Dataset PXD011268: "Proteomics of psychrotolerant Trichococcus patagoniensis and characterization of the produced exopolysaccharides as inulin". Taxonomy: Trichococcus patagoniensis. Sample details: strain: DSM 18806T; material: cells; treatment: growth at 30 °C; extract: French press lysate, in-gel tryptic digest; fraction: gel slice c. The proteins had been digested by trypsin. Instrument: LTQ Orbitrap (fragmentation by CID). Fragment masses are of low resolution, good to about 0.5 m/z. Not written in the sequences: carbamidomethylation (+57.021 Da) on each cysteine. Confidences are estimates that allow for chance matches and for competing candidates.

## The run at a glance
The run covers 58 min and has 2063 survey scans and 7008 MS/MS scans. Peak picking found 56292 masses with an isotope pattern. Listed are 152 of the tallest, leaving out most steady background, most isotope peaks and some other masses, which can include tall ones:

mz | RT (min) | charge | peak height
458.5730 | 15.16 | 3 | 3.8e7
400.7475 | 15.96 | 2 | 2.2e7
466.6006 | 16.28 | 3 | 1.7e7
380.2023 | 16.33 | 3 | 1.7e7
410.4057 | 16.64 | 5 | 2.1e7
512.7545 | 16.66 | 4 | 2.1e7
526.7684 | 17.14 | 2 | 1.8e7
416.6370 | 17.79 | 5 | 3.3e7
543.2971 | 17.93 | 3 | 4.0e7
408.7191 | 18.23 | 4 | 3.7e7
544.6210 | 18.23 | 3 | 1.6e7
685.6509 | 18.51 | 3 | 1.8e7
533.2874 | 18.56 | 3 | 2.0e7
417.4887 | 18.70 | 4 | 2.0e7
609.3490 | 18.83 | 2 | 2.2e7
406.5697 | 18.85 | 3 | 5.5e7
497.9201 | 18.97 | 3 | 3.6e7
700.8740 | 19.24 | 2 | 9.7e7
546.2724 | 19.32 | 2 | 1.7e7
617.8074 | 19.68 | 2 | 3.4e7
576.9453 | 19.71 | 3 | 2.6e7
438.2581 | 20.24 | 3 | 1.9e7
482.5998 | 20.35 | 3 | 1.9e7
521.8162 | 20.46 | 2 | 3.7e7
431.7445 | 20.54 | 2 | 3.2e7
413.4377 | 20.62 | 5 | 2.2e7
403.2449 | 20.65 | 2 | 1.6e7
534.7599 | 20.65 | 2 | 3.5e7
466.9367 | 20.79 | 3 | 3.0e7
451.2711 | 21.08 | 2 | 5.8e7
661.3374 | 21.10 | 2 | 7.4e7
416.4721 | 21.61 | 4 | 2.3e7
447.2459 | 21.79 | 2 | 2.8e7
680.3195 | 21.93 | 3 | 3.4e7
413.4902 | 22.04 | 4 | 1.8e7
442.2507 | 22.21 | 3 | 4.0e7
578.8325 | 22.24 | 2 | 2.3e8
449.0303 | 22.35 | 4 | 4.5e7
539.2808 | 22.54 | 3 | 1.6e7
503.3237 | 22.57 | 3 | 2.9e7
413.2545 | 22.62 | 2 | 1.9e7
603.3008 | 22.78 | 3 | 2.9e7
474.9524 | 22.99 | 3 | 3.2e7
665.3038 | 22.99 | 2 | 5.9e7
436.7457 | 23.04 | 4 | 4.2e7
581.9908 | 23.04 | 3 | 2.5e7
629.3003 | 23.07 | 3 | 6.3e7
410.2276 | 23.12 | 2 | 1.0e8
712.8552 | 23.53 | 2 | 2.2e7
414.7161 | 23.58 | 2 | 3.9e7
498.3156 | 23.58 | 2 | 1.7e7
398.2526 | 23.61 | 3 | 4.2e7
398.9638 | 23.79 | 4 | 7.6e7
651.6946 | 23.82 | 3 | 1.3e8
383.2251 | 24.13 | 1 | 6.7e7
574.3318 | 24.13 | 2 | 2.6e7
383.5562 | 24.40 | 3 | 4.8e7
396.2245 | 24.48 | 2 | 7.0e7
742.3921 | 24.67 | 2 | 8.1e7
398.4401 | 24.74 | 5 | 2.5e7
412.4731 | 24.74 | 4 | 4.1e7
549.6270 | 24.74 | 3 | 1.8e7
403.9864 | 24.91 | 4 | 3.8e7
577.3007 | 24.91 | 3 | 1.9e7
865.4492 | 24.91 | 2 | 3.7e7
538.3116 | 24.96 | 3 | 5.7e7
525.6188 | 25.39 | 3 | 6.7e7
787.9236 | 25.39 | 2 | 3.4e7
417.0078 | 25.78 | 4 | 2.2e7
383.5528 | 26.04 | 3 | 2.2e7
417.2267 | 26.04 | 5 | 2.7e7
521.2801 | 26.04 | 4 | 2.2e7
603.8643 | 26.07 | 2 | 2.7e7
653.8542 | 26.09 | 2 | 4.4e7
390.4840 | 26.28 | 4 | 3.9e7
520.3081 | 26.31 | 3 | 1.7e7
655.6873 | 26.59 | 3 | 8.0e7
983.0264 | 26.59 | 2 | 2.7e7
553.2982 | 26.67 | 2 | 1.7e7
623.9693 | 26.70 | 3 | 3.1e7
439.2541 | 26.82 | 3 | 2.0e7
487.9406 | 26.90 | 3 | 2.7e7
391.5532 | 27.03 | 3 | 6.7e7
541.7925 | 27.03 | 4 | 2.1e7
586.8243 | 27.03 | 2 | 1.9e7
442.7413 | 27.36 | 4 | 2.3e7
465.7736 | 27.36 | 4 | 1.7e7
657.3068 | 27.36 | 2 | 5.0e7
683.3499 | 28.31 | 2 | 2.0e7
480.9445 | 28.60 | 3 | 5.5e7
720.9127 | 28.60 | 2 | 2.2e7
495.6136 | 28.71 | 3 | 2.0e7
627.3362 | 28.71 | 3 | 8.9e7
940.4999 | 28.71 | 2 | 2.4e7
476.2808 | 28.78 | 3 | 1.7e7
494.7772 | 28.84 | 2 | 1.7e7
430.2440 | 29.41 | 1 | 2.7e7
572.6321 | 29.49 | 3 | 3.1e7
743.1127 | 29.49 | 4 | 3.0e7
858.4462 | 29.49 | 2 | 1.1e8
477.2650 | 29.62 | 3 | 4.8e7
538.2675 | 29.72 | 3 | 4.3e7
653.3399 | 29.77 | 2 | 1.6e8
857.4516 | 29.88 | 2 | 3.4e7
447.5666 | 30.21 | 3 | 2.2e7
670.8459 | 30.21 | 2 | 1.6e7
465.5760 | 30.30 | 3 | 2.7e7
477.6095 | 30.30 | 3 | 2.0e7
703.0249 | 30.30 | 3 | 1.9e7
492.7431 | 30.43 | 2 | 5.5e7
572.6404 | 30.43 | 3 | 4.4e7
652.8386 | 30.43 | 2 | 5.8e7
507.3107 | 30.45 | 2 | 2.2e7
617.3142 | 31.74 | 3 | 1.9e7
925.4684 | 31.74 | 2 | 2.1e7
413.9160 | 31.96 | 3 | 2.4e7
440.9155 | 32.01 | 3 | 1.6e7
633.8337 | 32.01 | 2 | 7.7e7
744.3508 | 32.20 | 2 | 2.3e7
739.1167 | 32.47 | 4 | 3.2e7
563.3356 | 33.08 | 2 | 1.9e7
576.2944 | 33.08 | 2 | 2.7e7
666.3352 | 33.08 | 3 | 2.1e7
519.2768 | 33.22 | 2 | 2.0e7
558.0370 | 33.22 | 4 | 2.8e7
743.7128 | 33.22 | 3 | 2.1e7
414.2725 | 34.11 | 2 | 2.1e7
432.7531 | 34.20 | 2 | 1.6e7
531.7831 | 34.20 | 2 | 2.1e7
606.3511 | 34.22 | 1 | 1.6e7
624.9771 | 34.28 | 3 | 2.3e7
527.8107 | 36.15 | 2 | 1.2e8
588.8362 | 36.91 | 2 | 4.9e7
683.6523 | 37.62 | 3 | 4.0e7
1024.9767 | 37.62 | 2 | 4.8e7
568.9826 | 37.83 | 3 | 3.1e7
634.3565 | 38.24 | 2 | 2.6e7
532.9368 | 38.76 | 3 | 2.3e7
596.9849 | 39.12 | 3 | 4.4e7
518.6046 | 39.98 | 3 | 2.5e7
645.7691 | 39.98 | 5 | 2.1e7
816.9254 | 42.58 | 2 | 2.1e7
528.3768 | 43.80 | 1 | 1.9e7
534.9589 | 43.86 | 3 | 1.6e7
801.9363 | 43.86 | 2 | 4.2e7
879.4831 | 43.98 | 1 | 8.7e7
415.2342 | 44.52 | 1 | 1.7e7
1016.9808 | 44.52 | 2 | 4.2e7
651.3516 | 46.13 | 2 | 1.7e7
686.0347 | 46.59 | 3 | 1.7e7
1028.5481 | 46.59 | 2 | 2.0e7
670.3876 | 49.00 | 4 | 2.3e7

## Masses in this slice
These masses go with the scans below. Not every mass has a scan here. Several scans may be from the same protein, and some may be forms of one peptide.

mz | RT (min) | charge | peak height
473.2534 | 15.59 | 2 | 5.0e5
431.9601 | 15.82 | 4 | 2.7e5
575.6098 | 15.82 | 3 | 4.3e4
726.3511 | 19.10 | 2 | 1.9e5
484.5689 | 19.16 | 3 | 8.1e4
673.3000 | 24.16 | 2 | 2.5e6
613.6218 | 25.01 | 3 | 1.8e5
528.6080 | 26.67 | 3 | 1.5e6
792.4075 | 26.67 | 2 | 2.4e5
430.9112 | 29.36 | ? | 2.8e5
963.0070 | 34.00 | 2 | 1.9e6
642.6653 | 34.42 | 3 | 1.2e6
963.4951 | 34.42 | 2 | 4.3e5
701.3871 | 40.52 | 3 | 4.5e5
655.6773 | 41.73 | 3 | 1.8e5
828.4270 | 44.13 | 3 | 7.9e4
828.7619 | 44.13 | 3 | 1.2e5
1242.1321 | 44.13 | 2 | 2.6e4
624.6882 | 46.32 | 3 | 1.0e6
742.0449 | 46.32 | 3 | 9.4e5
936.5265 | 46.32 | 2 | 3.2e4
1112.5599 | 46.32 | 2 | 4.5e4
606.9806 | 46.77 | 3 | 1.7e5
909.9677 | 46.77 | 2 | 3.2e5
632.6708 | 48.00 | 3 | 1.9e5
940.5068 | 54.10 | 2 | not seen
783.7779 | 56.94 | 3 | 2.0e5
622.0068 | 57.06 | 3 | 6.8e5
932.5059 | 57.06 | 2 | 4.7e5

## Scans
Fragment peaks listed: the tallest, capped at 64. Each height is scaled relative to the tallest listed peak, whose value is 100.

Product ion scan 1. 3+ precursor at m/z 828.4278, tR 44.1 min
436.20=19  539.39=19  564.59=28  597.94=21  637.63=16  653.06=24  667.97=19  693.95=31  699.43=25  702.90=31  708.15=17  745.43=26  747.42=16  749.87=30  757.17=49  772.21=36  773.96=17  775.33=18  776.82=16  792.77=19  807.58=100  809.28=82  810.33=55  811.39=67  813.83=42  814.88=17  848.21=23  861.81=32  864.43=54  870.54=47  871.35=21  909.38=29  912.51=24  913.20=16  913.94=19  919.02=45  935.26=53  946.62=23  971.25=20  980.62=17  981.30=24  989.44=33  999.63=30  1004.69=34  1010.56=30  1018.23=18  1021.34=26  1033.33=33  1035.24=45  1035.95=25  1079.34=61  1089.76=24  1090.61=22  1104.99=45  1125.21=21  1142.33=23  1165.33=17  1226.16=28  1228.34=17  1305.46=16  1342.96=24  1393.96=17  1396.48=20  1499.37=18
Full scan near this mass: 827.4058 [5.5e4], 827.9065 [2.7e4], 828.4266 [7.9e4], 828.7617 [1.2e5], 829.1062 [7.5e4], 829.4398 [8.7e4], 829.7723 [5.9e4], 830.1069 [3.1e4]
Matches:
1. AFQPDVVIGTGGYVCAPVLYAASK 90%
From: UDP-N-acetylglucosamine--N-acetylmuramyl-(pentapeptide) pyrophosphoryl-undecaprenol N-acetylglucosamine transferase (murG, A0A2T5IR28)
Ions assigned:
848.21: y8
1079.34: y10
807.58: y16²⁺
864.43: y17²⁺
913.94: y18²⁺
757.17: b7
870.54: b8
1142.33: b12
1305.46: b13
653.06: b13²⁺
702.90: b14²⁺
1089.76: b21²⁺
909.38: b9-H2O
693.95: b14-H2O²⁺
773.96: b15-H2O²⁺
809.28: b16-H2O²⁺
871.35: b8 iso1

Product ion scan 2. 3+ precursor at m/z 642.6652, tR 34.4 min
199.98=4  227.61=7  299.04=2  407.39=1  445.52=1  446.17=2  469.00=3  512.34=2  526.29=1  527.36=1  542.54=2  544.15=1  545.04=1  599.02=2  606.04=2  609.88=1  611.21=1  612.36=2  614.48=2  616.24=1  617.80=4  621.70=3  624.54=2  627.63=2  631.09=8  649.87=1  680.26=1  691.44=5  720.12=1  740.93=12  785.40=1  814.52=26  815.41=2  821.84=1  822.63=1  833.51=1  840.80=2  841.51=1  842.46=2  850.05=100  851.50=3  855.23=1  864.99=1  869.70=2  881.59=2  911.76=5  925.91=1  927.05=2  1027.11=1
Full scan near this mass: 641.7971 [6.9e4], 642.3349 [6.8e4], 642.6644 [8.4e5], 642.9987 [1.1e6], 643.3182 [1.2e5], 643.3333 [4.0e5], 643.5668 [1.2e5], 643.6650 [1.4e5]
Matches:
1. NIAFVSASLSNPIN[Deamidated]GQHR 45%
2. NIAFVSASLSN[Deamidated]PINGQHR 20%
3. NIAFVSASLSNPINGQ[Deamidated]HR 5%
From: Catabolite control protein A (C8U37_109115, A0A2T5IKK2), if the peptide is right
Ions assigned, taking the likeliest candidate:
469.00: y8²⁺
691.44: y13²⁺
740.93: y14²⁺
814.52: y15²⁺
850.05: y16²⁺
299.04: b3

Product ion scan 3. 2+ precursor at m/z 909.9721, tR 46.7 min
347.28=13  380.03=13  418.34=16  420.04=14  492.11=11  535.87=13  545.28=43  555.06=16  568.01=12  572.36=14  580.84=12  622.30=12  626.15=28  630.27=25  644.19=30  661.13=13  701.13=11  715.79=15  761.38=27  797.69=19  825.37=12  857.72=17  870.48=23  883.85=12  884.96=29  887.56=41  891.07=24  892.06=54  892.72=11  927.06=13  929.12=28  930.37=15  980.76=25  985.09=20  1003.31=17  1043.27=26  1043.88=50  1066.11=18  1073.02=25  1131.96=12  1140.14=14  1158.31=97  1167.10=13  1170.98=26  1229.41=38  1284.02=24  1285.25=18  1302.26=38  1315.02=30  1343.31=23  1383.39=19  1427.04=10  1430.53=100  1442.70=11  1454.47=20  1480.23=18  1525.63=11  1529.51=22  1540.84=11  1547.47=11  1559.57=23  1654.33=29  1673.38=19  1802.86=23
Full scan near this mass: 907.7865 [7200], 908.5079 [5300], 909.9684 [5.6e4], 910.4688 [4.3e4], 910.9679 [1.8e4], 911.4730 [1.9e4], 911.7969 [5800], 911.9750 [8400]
Matches:
1. GTMVSNADNLDAIVASLK 99%
From: Carbamoyl phosphate synthase small chain (carA, A0A2T5IN89)
Ions assigned:
630.27: y6
701.13: y7
929.12: y9
1043.27: y10
1158.31: y11
1229.41: y12
1343.31: y13
1430.53: y14
715.79: y14²⁺
1529.51: y15
661.13: b7
1003.31: b10
1302.26: b13
1559.57: b16
644.19: b7-NH3
985.09: b10-H2O
1383.39: b14-H2O
1454.47: b15-H2O

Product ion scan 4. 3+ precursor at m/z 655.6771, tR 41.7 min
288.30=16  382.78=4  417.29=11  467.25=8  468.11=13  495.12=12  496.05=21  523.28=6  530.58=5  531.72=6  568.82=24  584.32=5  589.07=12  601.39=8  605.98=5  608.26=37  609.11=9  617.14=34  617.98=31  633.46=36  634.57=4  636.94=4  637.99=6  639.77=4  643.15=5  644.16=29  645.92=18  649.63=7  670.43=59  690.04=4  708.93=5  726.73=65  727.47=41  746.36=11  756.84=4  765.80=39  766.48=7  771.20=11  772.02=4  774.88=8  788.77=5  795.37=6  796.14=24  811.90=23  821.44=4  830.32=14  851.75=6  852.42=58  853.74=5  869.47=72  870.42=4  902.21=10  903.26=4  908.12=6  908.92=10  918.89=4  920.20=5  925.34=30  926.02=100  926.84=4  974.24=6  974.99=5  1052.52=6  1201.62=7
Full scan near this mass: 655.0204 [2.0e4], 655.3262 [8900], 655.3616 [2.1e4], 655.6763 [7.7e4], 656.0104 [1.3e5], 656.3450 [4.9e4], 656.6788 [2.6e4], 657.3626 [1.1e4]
Matches:
1. QVDGIIYMGNKITDELR 99%
From: Catabolite control protein A (C8U37_109115, A0A2T5IKK2)
Ions assigned:
288.30: y2
417.29: y3
633.46: y5
746.36: y6
495.12: y8²⁺
523.28: y9²⁺
589.07: y10²⁺
670.43: y11²⁺
726.73: y12²⁺
811.90: y14²⁺
869.47: y15²⁺
1201.62: b11-H2O
634.57: y5 iso1

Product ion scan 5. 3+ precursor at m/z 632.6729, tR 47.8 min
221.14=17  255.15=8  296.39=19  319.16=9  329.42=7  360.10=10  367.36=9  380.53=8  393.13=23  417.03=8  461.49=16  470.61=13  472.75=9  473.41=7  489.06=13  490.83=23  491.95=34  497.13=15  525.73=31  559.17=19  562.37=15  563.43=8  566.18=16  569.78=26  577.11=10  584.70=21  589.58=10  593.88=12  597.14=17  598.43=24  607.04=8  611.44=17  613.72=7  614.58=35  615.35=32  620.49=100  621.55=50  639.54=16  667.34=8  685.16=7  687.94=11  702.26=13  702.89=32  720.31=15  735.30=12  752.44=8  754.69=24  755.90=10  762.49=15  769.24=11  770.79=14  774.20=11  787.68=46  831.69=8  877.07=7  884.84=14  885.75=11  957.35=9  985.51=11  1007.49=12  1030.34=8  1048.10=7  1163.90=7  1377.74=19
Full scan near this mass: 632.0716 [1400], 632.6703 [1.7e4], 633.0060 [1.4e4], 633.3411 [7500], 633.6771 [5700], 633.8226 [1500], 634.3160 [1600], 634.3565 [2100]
Matches:
1. LTSIM[Oxidation]LPLYDIGAVAM[Oxidation]R 99%
From: Catabolite control protein A (C8U37_109115, A0A2T5IKK2)
Ions assigned:
393.13: y3
491.95: y4
620.49: y6
367.36: y7²⁺
611.44: y11²⁺
562.37: b5
667.34: b12²⁺
702.89: b13²⁺
752.44: b14²⁺
787.68: b15²⁺
621.55: y6 iso1

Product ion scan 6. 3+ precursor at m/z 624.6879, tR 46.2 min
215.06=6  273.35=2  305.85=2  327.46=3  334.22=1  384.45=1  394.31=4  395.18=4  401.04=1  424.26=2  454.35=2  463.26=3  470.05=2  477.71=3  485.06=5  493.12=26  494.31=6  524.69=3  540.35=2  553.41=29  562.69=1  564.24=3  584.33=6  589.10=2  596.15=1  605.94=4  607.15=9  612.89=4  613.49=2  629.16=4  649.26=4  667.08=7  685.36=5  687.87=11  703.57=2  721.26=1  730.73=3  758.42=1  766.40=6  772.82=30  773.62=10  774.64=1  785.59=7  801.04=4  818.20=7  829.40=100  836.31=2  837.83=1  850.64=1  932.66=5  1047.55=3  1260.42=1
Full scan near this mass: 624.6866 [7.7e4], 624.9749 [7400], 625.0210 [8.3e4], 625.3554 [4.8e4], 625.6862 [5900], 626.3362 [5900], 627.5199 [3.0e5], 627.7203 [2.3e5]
Matches:
1. TLLGLNDESLISELAKR 90%
From: Chromosome segregation DNA-binding protein (C8U37_11311, A0A2T5IIF8)
Ions assigned:
687.87: y12²⁺
772.82: y14²⁺
829.40: y15²⁺
553.41: y15³⁺
215.06: b2
629.16: b12²⁺
785.59: b15²⁺
685.36: y6-H2O
463.26: b9-H2O²⁺
584.33: a6

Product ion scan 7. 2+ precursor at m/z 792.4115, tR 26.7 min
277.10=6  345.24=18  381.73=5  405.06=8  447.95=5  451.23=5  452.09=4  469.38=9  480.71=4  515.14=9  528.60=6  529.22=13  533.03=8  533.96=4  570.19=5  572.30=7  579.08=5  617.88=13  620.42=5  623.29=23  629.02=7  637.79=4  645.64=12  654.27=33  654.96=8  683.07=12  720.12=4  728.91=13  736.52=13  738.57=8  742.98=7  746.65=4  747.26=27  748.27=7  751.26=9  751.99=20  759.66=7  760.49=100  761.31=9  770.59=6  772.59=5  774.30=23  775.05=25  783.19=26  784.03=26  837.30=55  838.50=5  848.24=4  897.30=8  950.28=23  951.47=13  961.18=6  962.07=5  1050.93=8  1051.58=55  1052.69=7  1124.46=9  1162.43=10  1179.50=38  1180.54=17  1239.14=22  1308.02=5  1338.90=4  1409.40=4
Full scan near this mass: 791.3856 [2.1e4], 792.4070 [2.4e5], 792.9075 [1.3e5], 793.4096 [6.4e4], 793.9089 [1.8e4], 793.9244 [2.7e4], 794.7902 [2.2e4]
Matches:
1. M[Oxidation]EKQTITIYDVAR 99%
From: Catabolite control protein A (C8U37_109115, A0A2T5IKK2)
Ions assigned:
345.24: y3
623.29: y5
736.52: y6
837.30: y7
950.28: y8
1051.58: y9
1179.50: y10
654.27: y11²⁺
277.10: b2
405.06: b3
533.03: b4
747.26: b6
848.24: b7
1124.46: b9
1409.40: b12
1162.43: y10-NH3
515.14: b4-H2O
783.19: precursor-H2O²⁺
748.27: b6 iso1
838.50: y7 iso1
951.47: y8 iso1
1052.69: y9 iso1
1180.54: y10 iso1

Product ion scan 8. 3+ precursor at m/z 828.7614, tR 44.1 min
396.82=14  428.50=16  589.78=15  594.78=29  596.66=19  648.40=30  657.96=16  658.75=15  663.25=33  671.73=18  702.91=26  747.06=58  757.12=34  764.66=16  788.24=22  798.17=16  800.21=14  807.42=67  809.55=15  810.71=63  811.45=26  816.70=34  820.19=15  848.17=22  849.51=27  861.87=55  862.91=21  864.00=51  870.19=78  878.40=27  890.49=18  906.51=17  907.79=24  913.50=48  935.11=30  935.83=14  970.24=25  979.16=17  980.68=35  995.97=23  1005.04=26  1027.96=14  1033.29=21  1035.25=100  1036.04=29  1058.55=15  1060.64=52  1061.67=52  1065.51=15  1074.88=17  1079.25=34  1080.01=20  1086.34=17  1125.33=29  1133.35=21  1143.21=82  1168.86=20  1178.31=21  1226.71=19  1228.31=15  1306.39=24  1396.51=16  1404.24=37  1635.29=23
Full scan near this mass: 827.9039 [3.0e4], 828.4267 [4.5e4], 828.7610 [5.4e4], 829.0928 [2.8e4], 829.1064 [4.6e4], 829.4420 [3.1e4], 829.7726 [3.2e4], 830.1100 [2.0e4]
Matches:
1. AFQPDVVIGTGGYVCAPVLYAASK as its M+1 isotope 75%
From: UDP-N-acetylglucosamine--N-acetylmuramyl-(pentapeptide) pyrophosphoryl-undecaprenol N-acetylglucosamine transferase (murG, A0A2T5IR28), if the peptide is right
Ions assigned:
848.17: y8
1079.25: y10
1178.31: y11
589.78: y11²⁺
671.73: y12²⁺
807.42: y16²⁺
864.00: y17²⁺
913.50: y18²⁺
1133.35: y22²⁺
657.96: b6
757.12: b7
870.19: b8
1404.24: b14
702.91: b14²⁺
1168.86: b23²⁺
798.17: y16-H2O²⁺
1125.33: b22²⁺ or b12-NH3

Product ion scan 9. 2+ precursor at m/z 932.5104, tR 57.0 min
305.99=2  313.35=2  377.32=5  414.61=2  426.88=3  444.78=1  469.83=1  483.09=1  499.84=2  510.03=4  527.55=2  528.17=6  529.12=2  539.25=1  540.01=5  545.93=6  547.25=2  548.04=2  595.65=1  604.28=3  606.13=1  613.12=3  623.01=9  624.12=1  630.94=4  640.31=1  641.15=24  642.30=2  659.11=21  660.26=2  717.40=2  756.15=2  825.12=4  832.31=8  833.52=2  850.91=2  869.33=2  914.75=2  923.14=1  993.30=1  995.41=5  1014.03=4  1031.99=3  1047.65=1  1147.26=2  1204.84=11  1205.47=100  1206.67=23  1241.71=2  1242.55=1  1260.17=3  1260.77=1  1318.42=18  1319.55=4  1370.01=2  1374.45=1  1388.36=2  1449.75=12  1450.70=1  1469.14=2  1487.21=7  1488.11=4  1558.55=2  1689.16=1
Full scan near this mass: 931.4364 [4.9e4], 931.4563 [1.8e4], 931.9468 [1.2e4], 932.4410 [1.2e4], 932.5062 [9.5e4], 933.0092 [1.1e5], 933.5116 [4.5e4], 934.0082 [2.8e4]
Matches:
1. LTSIMLPLYDIGAVAMR 99%
From: Catabolite control protein A (C8U37_109115, A0A2T5IKK2)
Ions assigned:
377.32: y3
604.28: y6
832.31: y8
995.41: y9
1205.47: y11
1318.42: y12
1449.75: y13
659.11: b6
1147.26: b10
528.17: b5-H2O
641.15: b6-H2O
642.30: b6-H2O iso1
660.26: b6 iso1
1206.67: y11 iso1
1319.55: y12 iso1
1450.70: y13 iso1

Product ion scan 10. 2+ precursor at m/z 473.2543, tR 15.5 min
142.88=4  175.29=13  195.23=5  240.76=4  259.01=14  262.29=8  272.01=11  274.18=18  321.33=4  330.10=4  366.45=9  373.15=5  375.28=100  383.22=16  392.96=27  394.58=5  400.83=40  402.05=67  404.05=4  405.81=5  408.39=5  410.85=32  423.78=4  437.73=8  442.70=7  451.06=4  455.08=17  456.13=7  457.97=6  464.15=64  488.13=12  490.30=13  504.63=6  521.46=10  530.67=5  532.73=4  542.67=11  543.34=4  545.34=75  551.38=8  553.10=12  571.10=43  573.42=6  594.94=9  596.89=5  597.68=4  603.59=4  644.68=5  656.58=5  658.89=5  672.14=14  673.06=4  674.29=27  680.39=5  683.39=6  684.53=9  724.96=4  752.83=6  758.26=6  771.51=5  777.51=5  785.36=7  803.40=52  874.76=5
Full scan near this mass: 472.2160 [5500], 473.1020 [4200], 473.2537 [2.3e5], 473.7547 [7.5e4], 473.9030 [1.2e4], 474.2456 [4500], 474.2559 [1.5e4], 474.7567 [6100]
Matches:
1. AAEEGITVR 99%
From: Chromosome segregation DNA-binding protein (C8U37_11311, A0A2T5IIF8)
Ions assigned:
175.29: y1
274.18: y2
375.28: y3
488.13: y4
545.34: y5
674.29: y6
803.40: y7
402.05: y7²⁺
142.88: b2
272.01: b3
457.97: b5
571.10: b6
672.14: b7
785.36: y7-H2O
383.22: b4-H2O
553.10: b6-H2O
464.15: precursor-H2O²⁺
673.06: b7 iso1

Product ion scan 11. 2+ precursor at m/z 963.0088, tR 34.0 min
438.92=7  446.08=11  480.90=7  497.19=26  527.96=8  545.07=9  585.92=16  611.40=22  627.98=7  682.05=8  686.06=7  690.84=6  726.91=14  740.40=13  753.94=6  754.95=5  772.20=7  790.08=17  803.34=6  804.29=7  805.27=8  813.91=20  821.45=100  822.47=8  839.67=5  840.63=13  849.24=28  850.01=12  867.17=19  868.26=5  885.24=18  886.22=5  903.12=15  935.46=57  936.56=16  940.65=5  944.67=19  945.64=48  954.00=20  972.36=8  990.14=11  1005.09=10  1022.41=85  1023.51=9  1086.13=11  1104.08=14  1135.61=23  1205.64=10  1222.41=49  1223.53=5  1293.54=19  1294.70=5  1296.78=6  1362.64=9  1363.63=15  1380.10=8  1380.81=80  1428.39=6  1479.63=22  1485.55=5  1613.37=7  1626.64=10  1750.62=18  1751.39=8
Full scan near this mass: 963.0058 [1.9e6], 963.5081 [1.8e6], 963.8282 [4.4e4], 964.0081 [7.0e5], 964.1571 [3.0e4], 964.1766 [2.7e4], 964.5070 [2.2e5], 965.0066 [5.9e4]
Matches:
1. NIAFVSASLSNPINGQHR 99%
From: Catabolite control protein A (C8U37_109115, A0A2T5IKK2)
Ions assigned:
497.19: y4
611.40: y5
821.45: y7
935.46: y8
1022.41: y9
1135.61: y10
1222.41: y11
1293.54: y12
1380.81: y13
690.84: y13²⁺
1479.63: y14
740.40: y14²⁺
1626.64: y15
813.91: y15²⁺
849.24: y16²⁺
446.08: b4
545.07: b5
790.08: b8
1428.39: b14
1485.55: b15
1750.62: b17
803.34: y7-H2O
804.29: y7-NH3
1362.64: y13-H2O
1363.63: y13-NH3
686.06: b7-NH3
772.20: b8-H2O
885.24: b9-H2O
972.36: b10-H2O
1296.78: b13-H2O
954.00: precursor-H2O²⁺
822.47: y7 iso1
936.56: y8 iso1
1023.51: y9 iso1
1223.53: y11 iso1
1294.70: y12 iso1

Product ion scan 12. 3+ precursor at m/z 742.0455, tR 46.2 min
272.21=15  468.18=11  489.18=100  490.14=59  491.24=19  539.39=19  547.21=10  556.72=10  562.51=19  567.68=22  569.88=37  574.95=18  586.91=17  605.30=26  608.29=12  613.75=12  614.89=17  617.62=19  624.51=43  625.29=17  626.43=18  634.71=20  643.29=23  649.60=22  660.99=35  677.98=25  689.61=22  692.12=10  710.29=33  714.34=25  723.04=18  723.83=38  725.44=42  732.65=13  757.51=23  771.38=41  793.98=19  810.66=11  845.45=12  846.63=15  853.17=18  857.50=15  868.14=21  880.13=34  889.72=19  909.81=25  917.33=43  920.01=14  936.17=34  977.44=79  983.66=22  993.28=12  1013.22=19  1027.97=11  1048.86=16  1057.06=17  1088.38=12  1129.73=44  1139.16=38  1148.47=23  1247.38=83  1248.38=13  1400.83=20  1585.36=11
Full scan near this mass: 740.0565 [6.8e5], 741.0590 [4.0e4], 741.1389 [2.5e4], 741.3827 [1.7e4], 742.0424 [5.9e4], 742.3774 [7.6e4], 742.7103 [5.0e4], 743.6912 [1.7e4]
Matches:
1. TLDEALKDFDVPGIYGVDTR 90%
From: Carbamoyl phosphate synthase small chain (carA, A0A2T5IN89)
Ions assigned:
547.21: y5
710.29: y6
977.44: y9
489.18: y9²⁺
643.29: b6
771.38: b7
1148.47: b10
574.95: b10²⁺
624.51: b11²⁺
868.14: b16²⁺
917.33: b17²⁺

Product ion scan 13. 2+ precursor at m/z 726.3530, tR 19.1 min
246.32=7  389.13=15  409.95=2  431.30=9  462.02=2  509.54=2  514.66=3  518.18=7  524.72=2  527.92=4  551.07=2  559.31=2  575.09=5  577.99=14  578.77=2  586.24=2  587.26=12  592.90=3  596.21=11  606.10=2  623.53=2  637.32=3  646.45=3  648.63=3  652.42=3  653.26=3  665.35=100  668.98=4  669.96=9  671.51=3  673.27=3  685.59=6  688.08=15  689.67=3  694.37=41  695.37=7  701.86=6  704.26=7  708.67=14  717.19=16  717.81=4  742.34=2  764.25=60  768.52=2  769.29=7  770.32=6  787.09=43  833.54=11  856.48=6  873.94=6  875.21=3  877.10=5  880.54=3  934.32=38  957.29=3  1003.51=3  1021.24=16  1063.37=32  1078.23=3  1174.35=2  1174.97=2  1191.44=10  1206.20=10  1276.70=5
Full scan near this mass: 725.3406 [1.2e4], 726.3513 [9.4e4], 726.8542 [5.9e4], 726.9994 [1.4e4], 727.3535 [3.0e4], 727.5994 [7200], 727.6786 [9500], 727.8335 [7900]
Matches:
1. M[Oxidation]LQEGLVSM[Oxidation]GQAR 99%
From: Chromosome segregation DNA-binding protein (C8U37_11311, A0A2T5IIF8)
Ions assigned:
431.30: y4
577.99: y5
665.35: y6
764.25: y7
934.32: y9
1063.37: y10
1191.44: y11
596.21: y11²⁺
389.13: b3
518.18: b4
575.09: b5
688.08: b6
787.09: b7
1021.24: b9
1078.23: b10
1206.20: b11
1174.35: y11-NH3
587.26: y11-H2O²⁺
769.29: b7-H2O
717.19: precursor-H2O²⁺

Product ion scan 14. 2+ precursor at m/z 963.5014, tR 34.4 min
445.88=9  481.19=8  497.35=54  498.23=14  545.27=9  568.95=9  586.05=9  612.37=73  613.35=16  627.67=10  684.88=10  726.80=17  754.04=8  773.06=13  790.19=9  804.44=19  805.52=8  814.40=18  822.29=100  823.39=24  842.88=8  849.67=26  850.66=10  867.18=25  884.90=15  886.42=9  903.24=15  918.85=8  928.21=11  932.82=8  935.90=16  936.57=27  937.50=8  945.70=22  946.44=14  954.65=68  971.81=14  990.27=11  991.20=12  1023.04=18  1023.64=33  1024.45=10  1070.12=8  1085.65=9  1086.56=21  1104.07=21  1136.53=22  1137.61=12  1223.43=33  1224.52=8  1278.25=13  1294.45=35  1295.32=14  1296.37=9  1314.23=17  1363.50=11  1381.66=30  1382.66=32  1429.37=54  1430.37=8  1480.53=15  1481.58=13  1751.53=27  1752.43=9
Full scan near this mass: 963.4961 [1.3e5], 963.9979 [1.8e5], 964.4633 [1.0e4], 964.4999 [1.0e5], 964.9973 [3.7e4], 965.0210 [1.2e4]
Compared with scan 11, the neutral mass is about 0.99 Da heavier. Recurring here: scan 11's b4, b5, b8, y4 and y15²⁺.
Matches:
1. NIAFVSASLSNPIN[Deamidated]GQHR 85%
2. NIAFVSASLSNPINGQ[Deamidated]HR 10%
From: Catabolite control protein A (C8U37_109115, A0A2T5IKK2)
Ions assigned, taking the likeliest candidate:
497.35: y4
822.29: y7
1023.64: y9
1136.53: y10
568.95: y10²⁺
1223.43: y11
1294.45: y12
1381.66: y13
1480.53: y14
814.40: y15²⁺
445.88: b4
545.27: b5
790.19: b8
903.24: b9
990.27: b10
1429.37: b14
1751.53: b17
1363.50: y13-H2O
773.06: b8-NH3
886.42: b9-NH3
1086.56: b11-H2O
612.37: y11²⁺ or y5
954.65: precursor-H2O²⁺
498.23: y4 iso1
823.39: y7 iso1
1024.45: y9 iso1
1137.61: y10 iso1
1224.52: y11 iso1
1295.32: y12 iso1
1382.66: y13 iso1
1430.37: b14 iso1
1481.58: y14 iso1
1752.43: b17 iso1

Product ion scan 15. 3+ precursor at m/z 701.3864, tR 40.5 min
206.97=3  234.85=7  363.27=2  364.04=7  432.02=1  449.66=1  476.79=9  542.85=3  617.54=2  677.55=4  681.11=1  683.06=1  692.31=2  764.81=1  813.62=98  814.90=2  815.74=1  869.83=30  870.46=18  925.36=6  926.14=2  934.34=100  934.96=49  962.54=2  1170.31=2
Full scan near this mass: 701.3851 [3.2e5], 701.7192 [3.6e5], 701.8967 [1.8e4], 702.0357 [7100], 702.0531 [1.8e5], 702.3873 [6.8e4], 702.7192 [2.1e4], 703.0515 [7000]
Matches:
1. AYELPVDEIQLNSIKEIK 60%
From: Carbamoyl phosphate synthase small chain (carA, A0A2T5IN89), if the peptide is right
Ions assigned:
813.62: y14²⁺
542.85: y14³⁺
869.83: y15²⁺
934.34: y16²⁺
677.55: y17³⁺
234.85: b2
364.04: b3
476.79: b4
925.36: y16-H2O²⁺
206.97: a2

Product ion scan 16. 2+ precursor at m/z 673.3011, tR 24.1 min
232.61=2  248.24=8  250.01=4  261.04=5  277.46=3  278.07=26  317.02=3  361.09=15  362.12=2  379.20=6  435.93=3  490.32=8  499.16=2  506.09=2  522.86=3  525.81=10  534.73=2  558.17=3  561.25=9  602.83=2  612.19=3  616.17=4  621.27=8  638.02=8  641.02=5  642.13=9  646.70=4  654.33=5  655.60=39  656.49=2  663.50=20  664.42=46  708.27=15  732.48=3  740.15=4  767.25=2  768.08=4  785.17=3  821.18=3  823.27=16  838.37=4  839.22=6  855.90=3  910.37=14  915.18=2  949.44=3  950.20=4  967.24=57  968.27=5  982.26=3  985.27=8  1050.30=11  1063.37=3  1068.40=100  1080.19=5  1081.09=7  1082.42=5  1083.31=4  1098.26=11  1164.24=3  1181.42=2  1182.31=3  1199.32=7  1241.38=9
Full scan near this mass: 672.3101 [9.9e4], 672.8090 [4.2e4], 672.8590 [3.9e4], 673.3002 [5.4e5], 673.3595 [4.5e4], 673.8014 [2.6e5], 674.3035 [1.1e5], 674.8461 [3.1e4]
Matches: none found

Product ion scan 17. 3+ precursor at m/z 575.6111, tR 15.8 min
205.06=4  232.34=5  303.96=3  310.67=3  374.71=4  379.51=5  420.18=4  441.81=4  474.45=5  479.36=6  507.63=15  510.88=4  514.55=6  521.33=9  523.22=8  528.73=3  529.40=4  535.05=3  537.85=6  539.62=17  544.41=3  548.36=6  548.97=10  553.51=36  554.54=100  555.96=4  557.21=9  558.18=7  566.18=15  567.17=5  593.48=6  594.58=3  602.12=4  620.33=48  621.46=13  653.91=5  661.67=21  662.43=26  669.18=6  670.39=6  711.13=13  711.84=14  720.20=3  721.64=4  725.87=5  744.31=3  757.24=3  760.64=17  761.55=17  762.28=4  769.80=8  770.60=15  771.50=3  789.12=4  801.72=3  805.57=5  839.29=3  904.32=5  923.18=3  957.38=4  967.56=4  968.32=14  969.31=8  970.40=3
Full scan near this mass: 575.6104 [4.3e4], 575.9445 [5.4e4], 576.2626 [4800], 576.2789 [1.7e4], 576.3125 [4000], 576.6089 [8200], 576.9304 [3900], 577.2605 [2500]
Matches:
1. GM[Oxidation]VVHEVAEHPSNFR 99%
From: Carbamoyl phosphate synthase small chain (carA, A0A2T5IN89)
Ions assigned:
523.22: y4
620.33: y5
757.24: y6
957.38: y8
479.36: y8²⁺
528.73: y9²⁺
661.67: y11²⁺
711.84: y12²⁺
760.64: y13²⁺
507.63: y13³⁺
205.06: b2
669.18: b6
839.29: b8
420.18: b8²⁺
968.32: b9
553.51: b10²⁺
621.46: y5 iso1
969.31: b9 iso1

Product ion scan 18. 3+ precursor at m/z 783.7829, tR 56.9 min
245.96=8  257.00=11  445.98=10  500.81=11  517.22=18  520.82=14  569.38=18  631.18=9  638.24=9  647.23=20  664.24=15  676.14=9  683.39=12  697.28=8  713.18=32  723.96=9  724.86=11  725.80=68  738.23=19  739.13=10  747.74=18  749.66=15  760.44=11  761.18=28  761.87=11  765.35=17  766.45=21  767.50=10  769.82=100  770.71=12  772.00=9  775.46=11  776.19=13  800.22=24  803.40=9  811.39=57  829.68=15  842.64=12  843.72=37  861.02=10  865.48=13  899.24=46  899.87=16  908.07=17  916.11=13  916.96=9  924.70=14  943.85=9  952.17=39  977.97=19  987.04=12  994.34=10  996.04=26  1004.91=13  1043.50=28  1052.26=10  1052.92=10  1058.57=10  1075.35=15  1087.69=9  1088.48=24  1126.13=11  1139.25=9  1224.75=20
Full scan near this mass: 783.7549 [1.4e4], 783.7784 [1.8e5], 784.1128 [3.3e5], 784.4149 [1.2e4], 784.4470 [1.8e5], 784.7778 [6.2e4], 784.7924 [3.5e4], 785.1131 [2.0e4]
Matches:
1. KTTTVGVIVPDVTNLFFASLAR 99%
From: Catabolite control protein A (C8U37_109115, A0A2T5IKK2)
Ions assigned:
245.96: y2
445.98: y4
517.22: y5
664.24: y6
811.39: y7
725.80: y13²⁺
775.46: y14²⁺
800.22: b8
899.24: b9
713.18: b14²⁺
769.82: b15²⁺
843.72: b16²⁺
952.17: b18²⁺
996.04: b19²⁺
1088.48: b21²⁺
908.07: b17-H2O²⁺
647.23: y6-NH3 or b13-H2O²⁺

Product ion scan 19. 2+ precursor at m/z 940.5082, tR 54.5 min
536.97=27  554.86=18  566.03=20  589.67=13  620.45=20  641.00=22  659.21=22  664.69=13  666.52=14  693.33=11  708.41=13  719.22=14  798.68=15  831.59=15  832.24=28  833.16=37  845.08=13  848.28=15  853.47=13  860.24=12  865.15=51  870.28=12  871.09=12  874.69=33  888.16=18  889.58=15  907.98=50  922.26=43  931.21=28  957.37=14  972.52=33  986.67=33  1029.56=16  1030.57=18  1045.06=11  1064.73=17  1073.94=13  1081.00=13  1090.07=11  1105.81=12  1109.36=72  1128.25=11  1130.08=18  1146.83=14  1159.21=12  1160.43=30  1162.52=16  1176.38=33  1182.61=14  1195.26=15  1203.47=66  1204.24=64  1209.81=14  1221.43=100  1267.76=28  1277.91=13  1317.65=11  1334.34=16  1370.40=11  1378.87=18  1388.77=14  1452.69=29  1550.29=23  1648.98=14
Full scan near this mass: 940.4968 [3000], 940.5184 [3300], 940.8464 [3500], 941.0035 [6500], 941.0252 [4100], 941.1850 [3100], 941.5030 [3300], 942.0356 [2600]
Against scan 9, this peptide measures about 16.00 Da heavier. Recurring here: that scan's b6. Shifted by that mass: that scan's y8 to 848.28, y11 to 1221.43, y12 to 1334.34.
Matches:
1. LTSIMLPLYDIGAVAM[Oxidation]R 90%
From: Catabolite control protein A (C8U37_109115, A0A2T5IKK2)
Ions assigned:
848.28: y8
1221.43: y11
1334.34: y12
833.16: y15²⁺
659.21: b6
1317.65: b12
1388.77: b13
931.21: precursor-H2O²⁺

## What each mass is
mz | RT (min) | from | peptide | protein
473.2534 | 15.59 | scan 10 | AAEEGITVR | Chromosome segregation DNA-binding protein (A0A2T5IIF8)
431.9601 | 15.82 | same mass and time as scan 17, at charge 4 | GM[Oxidation]VVHEVAEHPSNFR | carA
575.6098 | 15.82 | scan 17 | GM[Oxidation]VVHEVAEHPSNFR | carA
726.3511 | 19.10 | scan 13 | M[Oxidation]LQEGLVSM[Oxidation]GQAR | Chromosome segregation DNA-binding protein (A0A2T5IIF8)
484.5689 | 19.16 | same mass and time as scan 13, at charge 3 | M[Oxidation]LQEGLVSM[Oxidation]GQAR | Chromosome segregation DNA-binding protein (A0A2T5IIF8)
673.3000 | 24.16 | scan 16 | not assigned | -
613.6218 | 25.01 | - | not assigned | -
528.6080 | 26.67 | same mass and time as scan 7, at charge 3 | M[Oxidation]EKQTITIYDVAR | Catabolite control protein A (A0A2T5IKK2)
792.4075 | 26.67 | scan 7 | M[Oxidation]EKQTITIYDVAR | Catabolite control protein A (A0A2T5IKK2)
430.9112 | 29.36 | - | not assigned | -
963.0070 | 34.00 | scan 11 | NIAFVSASLSNPINGQHR | Catabolite control protein A (A0A2T5IKK2)
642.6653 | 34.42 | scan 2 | NIAFVSASLSNPIN[Deamidated]GQHR (only a guess) | Catabolite control protein A (A0A2T5IKK2), if the peptide is right
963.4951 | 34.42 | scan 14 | NIAFVSASLSNPIN[Deamidated]GQHR (site uncertain) | Catabolite control protein A (A0A2T5IKK2)
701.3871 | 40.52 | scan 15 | AYELPVDEIQLNSIKEIK (uncertain) | carA, if the peptide is right
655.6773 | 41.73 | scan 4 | QVDGIIYMGNKITDELR | Catabolite control protein A (A0A2T5IKK2)
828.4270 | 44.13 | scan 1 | AFQPDVVIGTGGYVCAPVLYAASK | murG
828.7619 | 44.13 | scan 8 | AFQPDVVIGTGGYVCAPVLYAASK as its M+1 isotope (uncertain) | murG, if the peptide is right
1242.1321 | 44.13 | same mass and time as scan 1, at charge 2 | AFQPDVVIGTGGYVCAPVLYAASK | murG
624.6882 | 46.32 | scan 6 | TLLGLNDESLISELAKR | Chromosome segregation DNA-binding protein (A0A2T5IIF8)
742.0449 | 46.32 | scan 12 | TLDEALKDFDVPGIYGVDTR | carA
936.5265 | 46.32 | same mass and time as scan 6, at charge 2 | TLLGLNDESLISELAKR | Chromosome segregation DNA-binding protein (A0A2T5IIF8)
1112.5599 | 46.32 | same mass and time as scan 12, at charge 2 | TLDEALKDFDVPGIYGVDTR | carA
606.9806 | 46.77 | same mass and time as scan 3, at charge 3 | GTMVSNADNLDAIVASLK | carA
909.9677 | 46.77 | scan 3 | GTMVSNADNLDAIVASLK | carA
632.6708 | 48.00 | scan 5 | LTSIM[Oxidation]LPLYDIGAVAM[Oxidation]R | Catabolite control protein A (A0A2T5IKK2)
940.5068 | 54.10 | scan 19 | LTSIMLPLYDIGAVAM[Oxidation]R | Catabolite control protein A (A0A2T5IKK2)
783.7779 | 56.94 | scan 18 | KTTTVGVIVPDVTNLFFASLAR | Catabolite control protein A (A0A2T5IKK2)
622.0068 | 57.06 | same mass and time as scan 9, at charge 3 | LTSIMLPLYDIGAVAMR | Catabolite control protein A (A0A2T5IKK2)
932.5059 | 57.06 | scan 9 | LTSIMLPLYDIGAVAMR | Catabolite control protein A (A0A2T5IKK2)

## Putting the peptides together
- Scans 3, 12 and 17: 3 peptides of Carbamoyl phosphate synthase small chain (carA, A0A2T5IN89). These scans cover residues 79-93, 97-116 and 130-147 of its 366 residues. Scan 15 may belong here too.
- Scans 4, 5, 7, 9, 11, 14, 18 and 19: 5 peptides of Catabolite control protein A (C8U37_109115, A0A2T5IKK2). These scans cover residues 1-13, 62-83, 119-135, 182-199 and 288-304 of its 336 residues. Scan 2 may belong here too.
- Scans 6, 10 and 13: 3 peptides of Chromosome segregation DNA-binding protein (C8U37_11311, A0A2T5IIF8). These scans cover residues 179-217 of its 297 residues.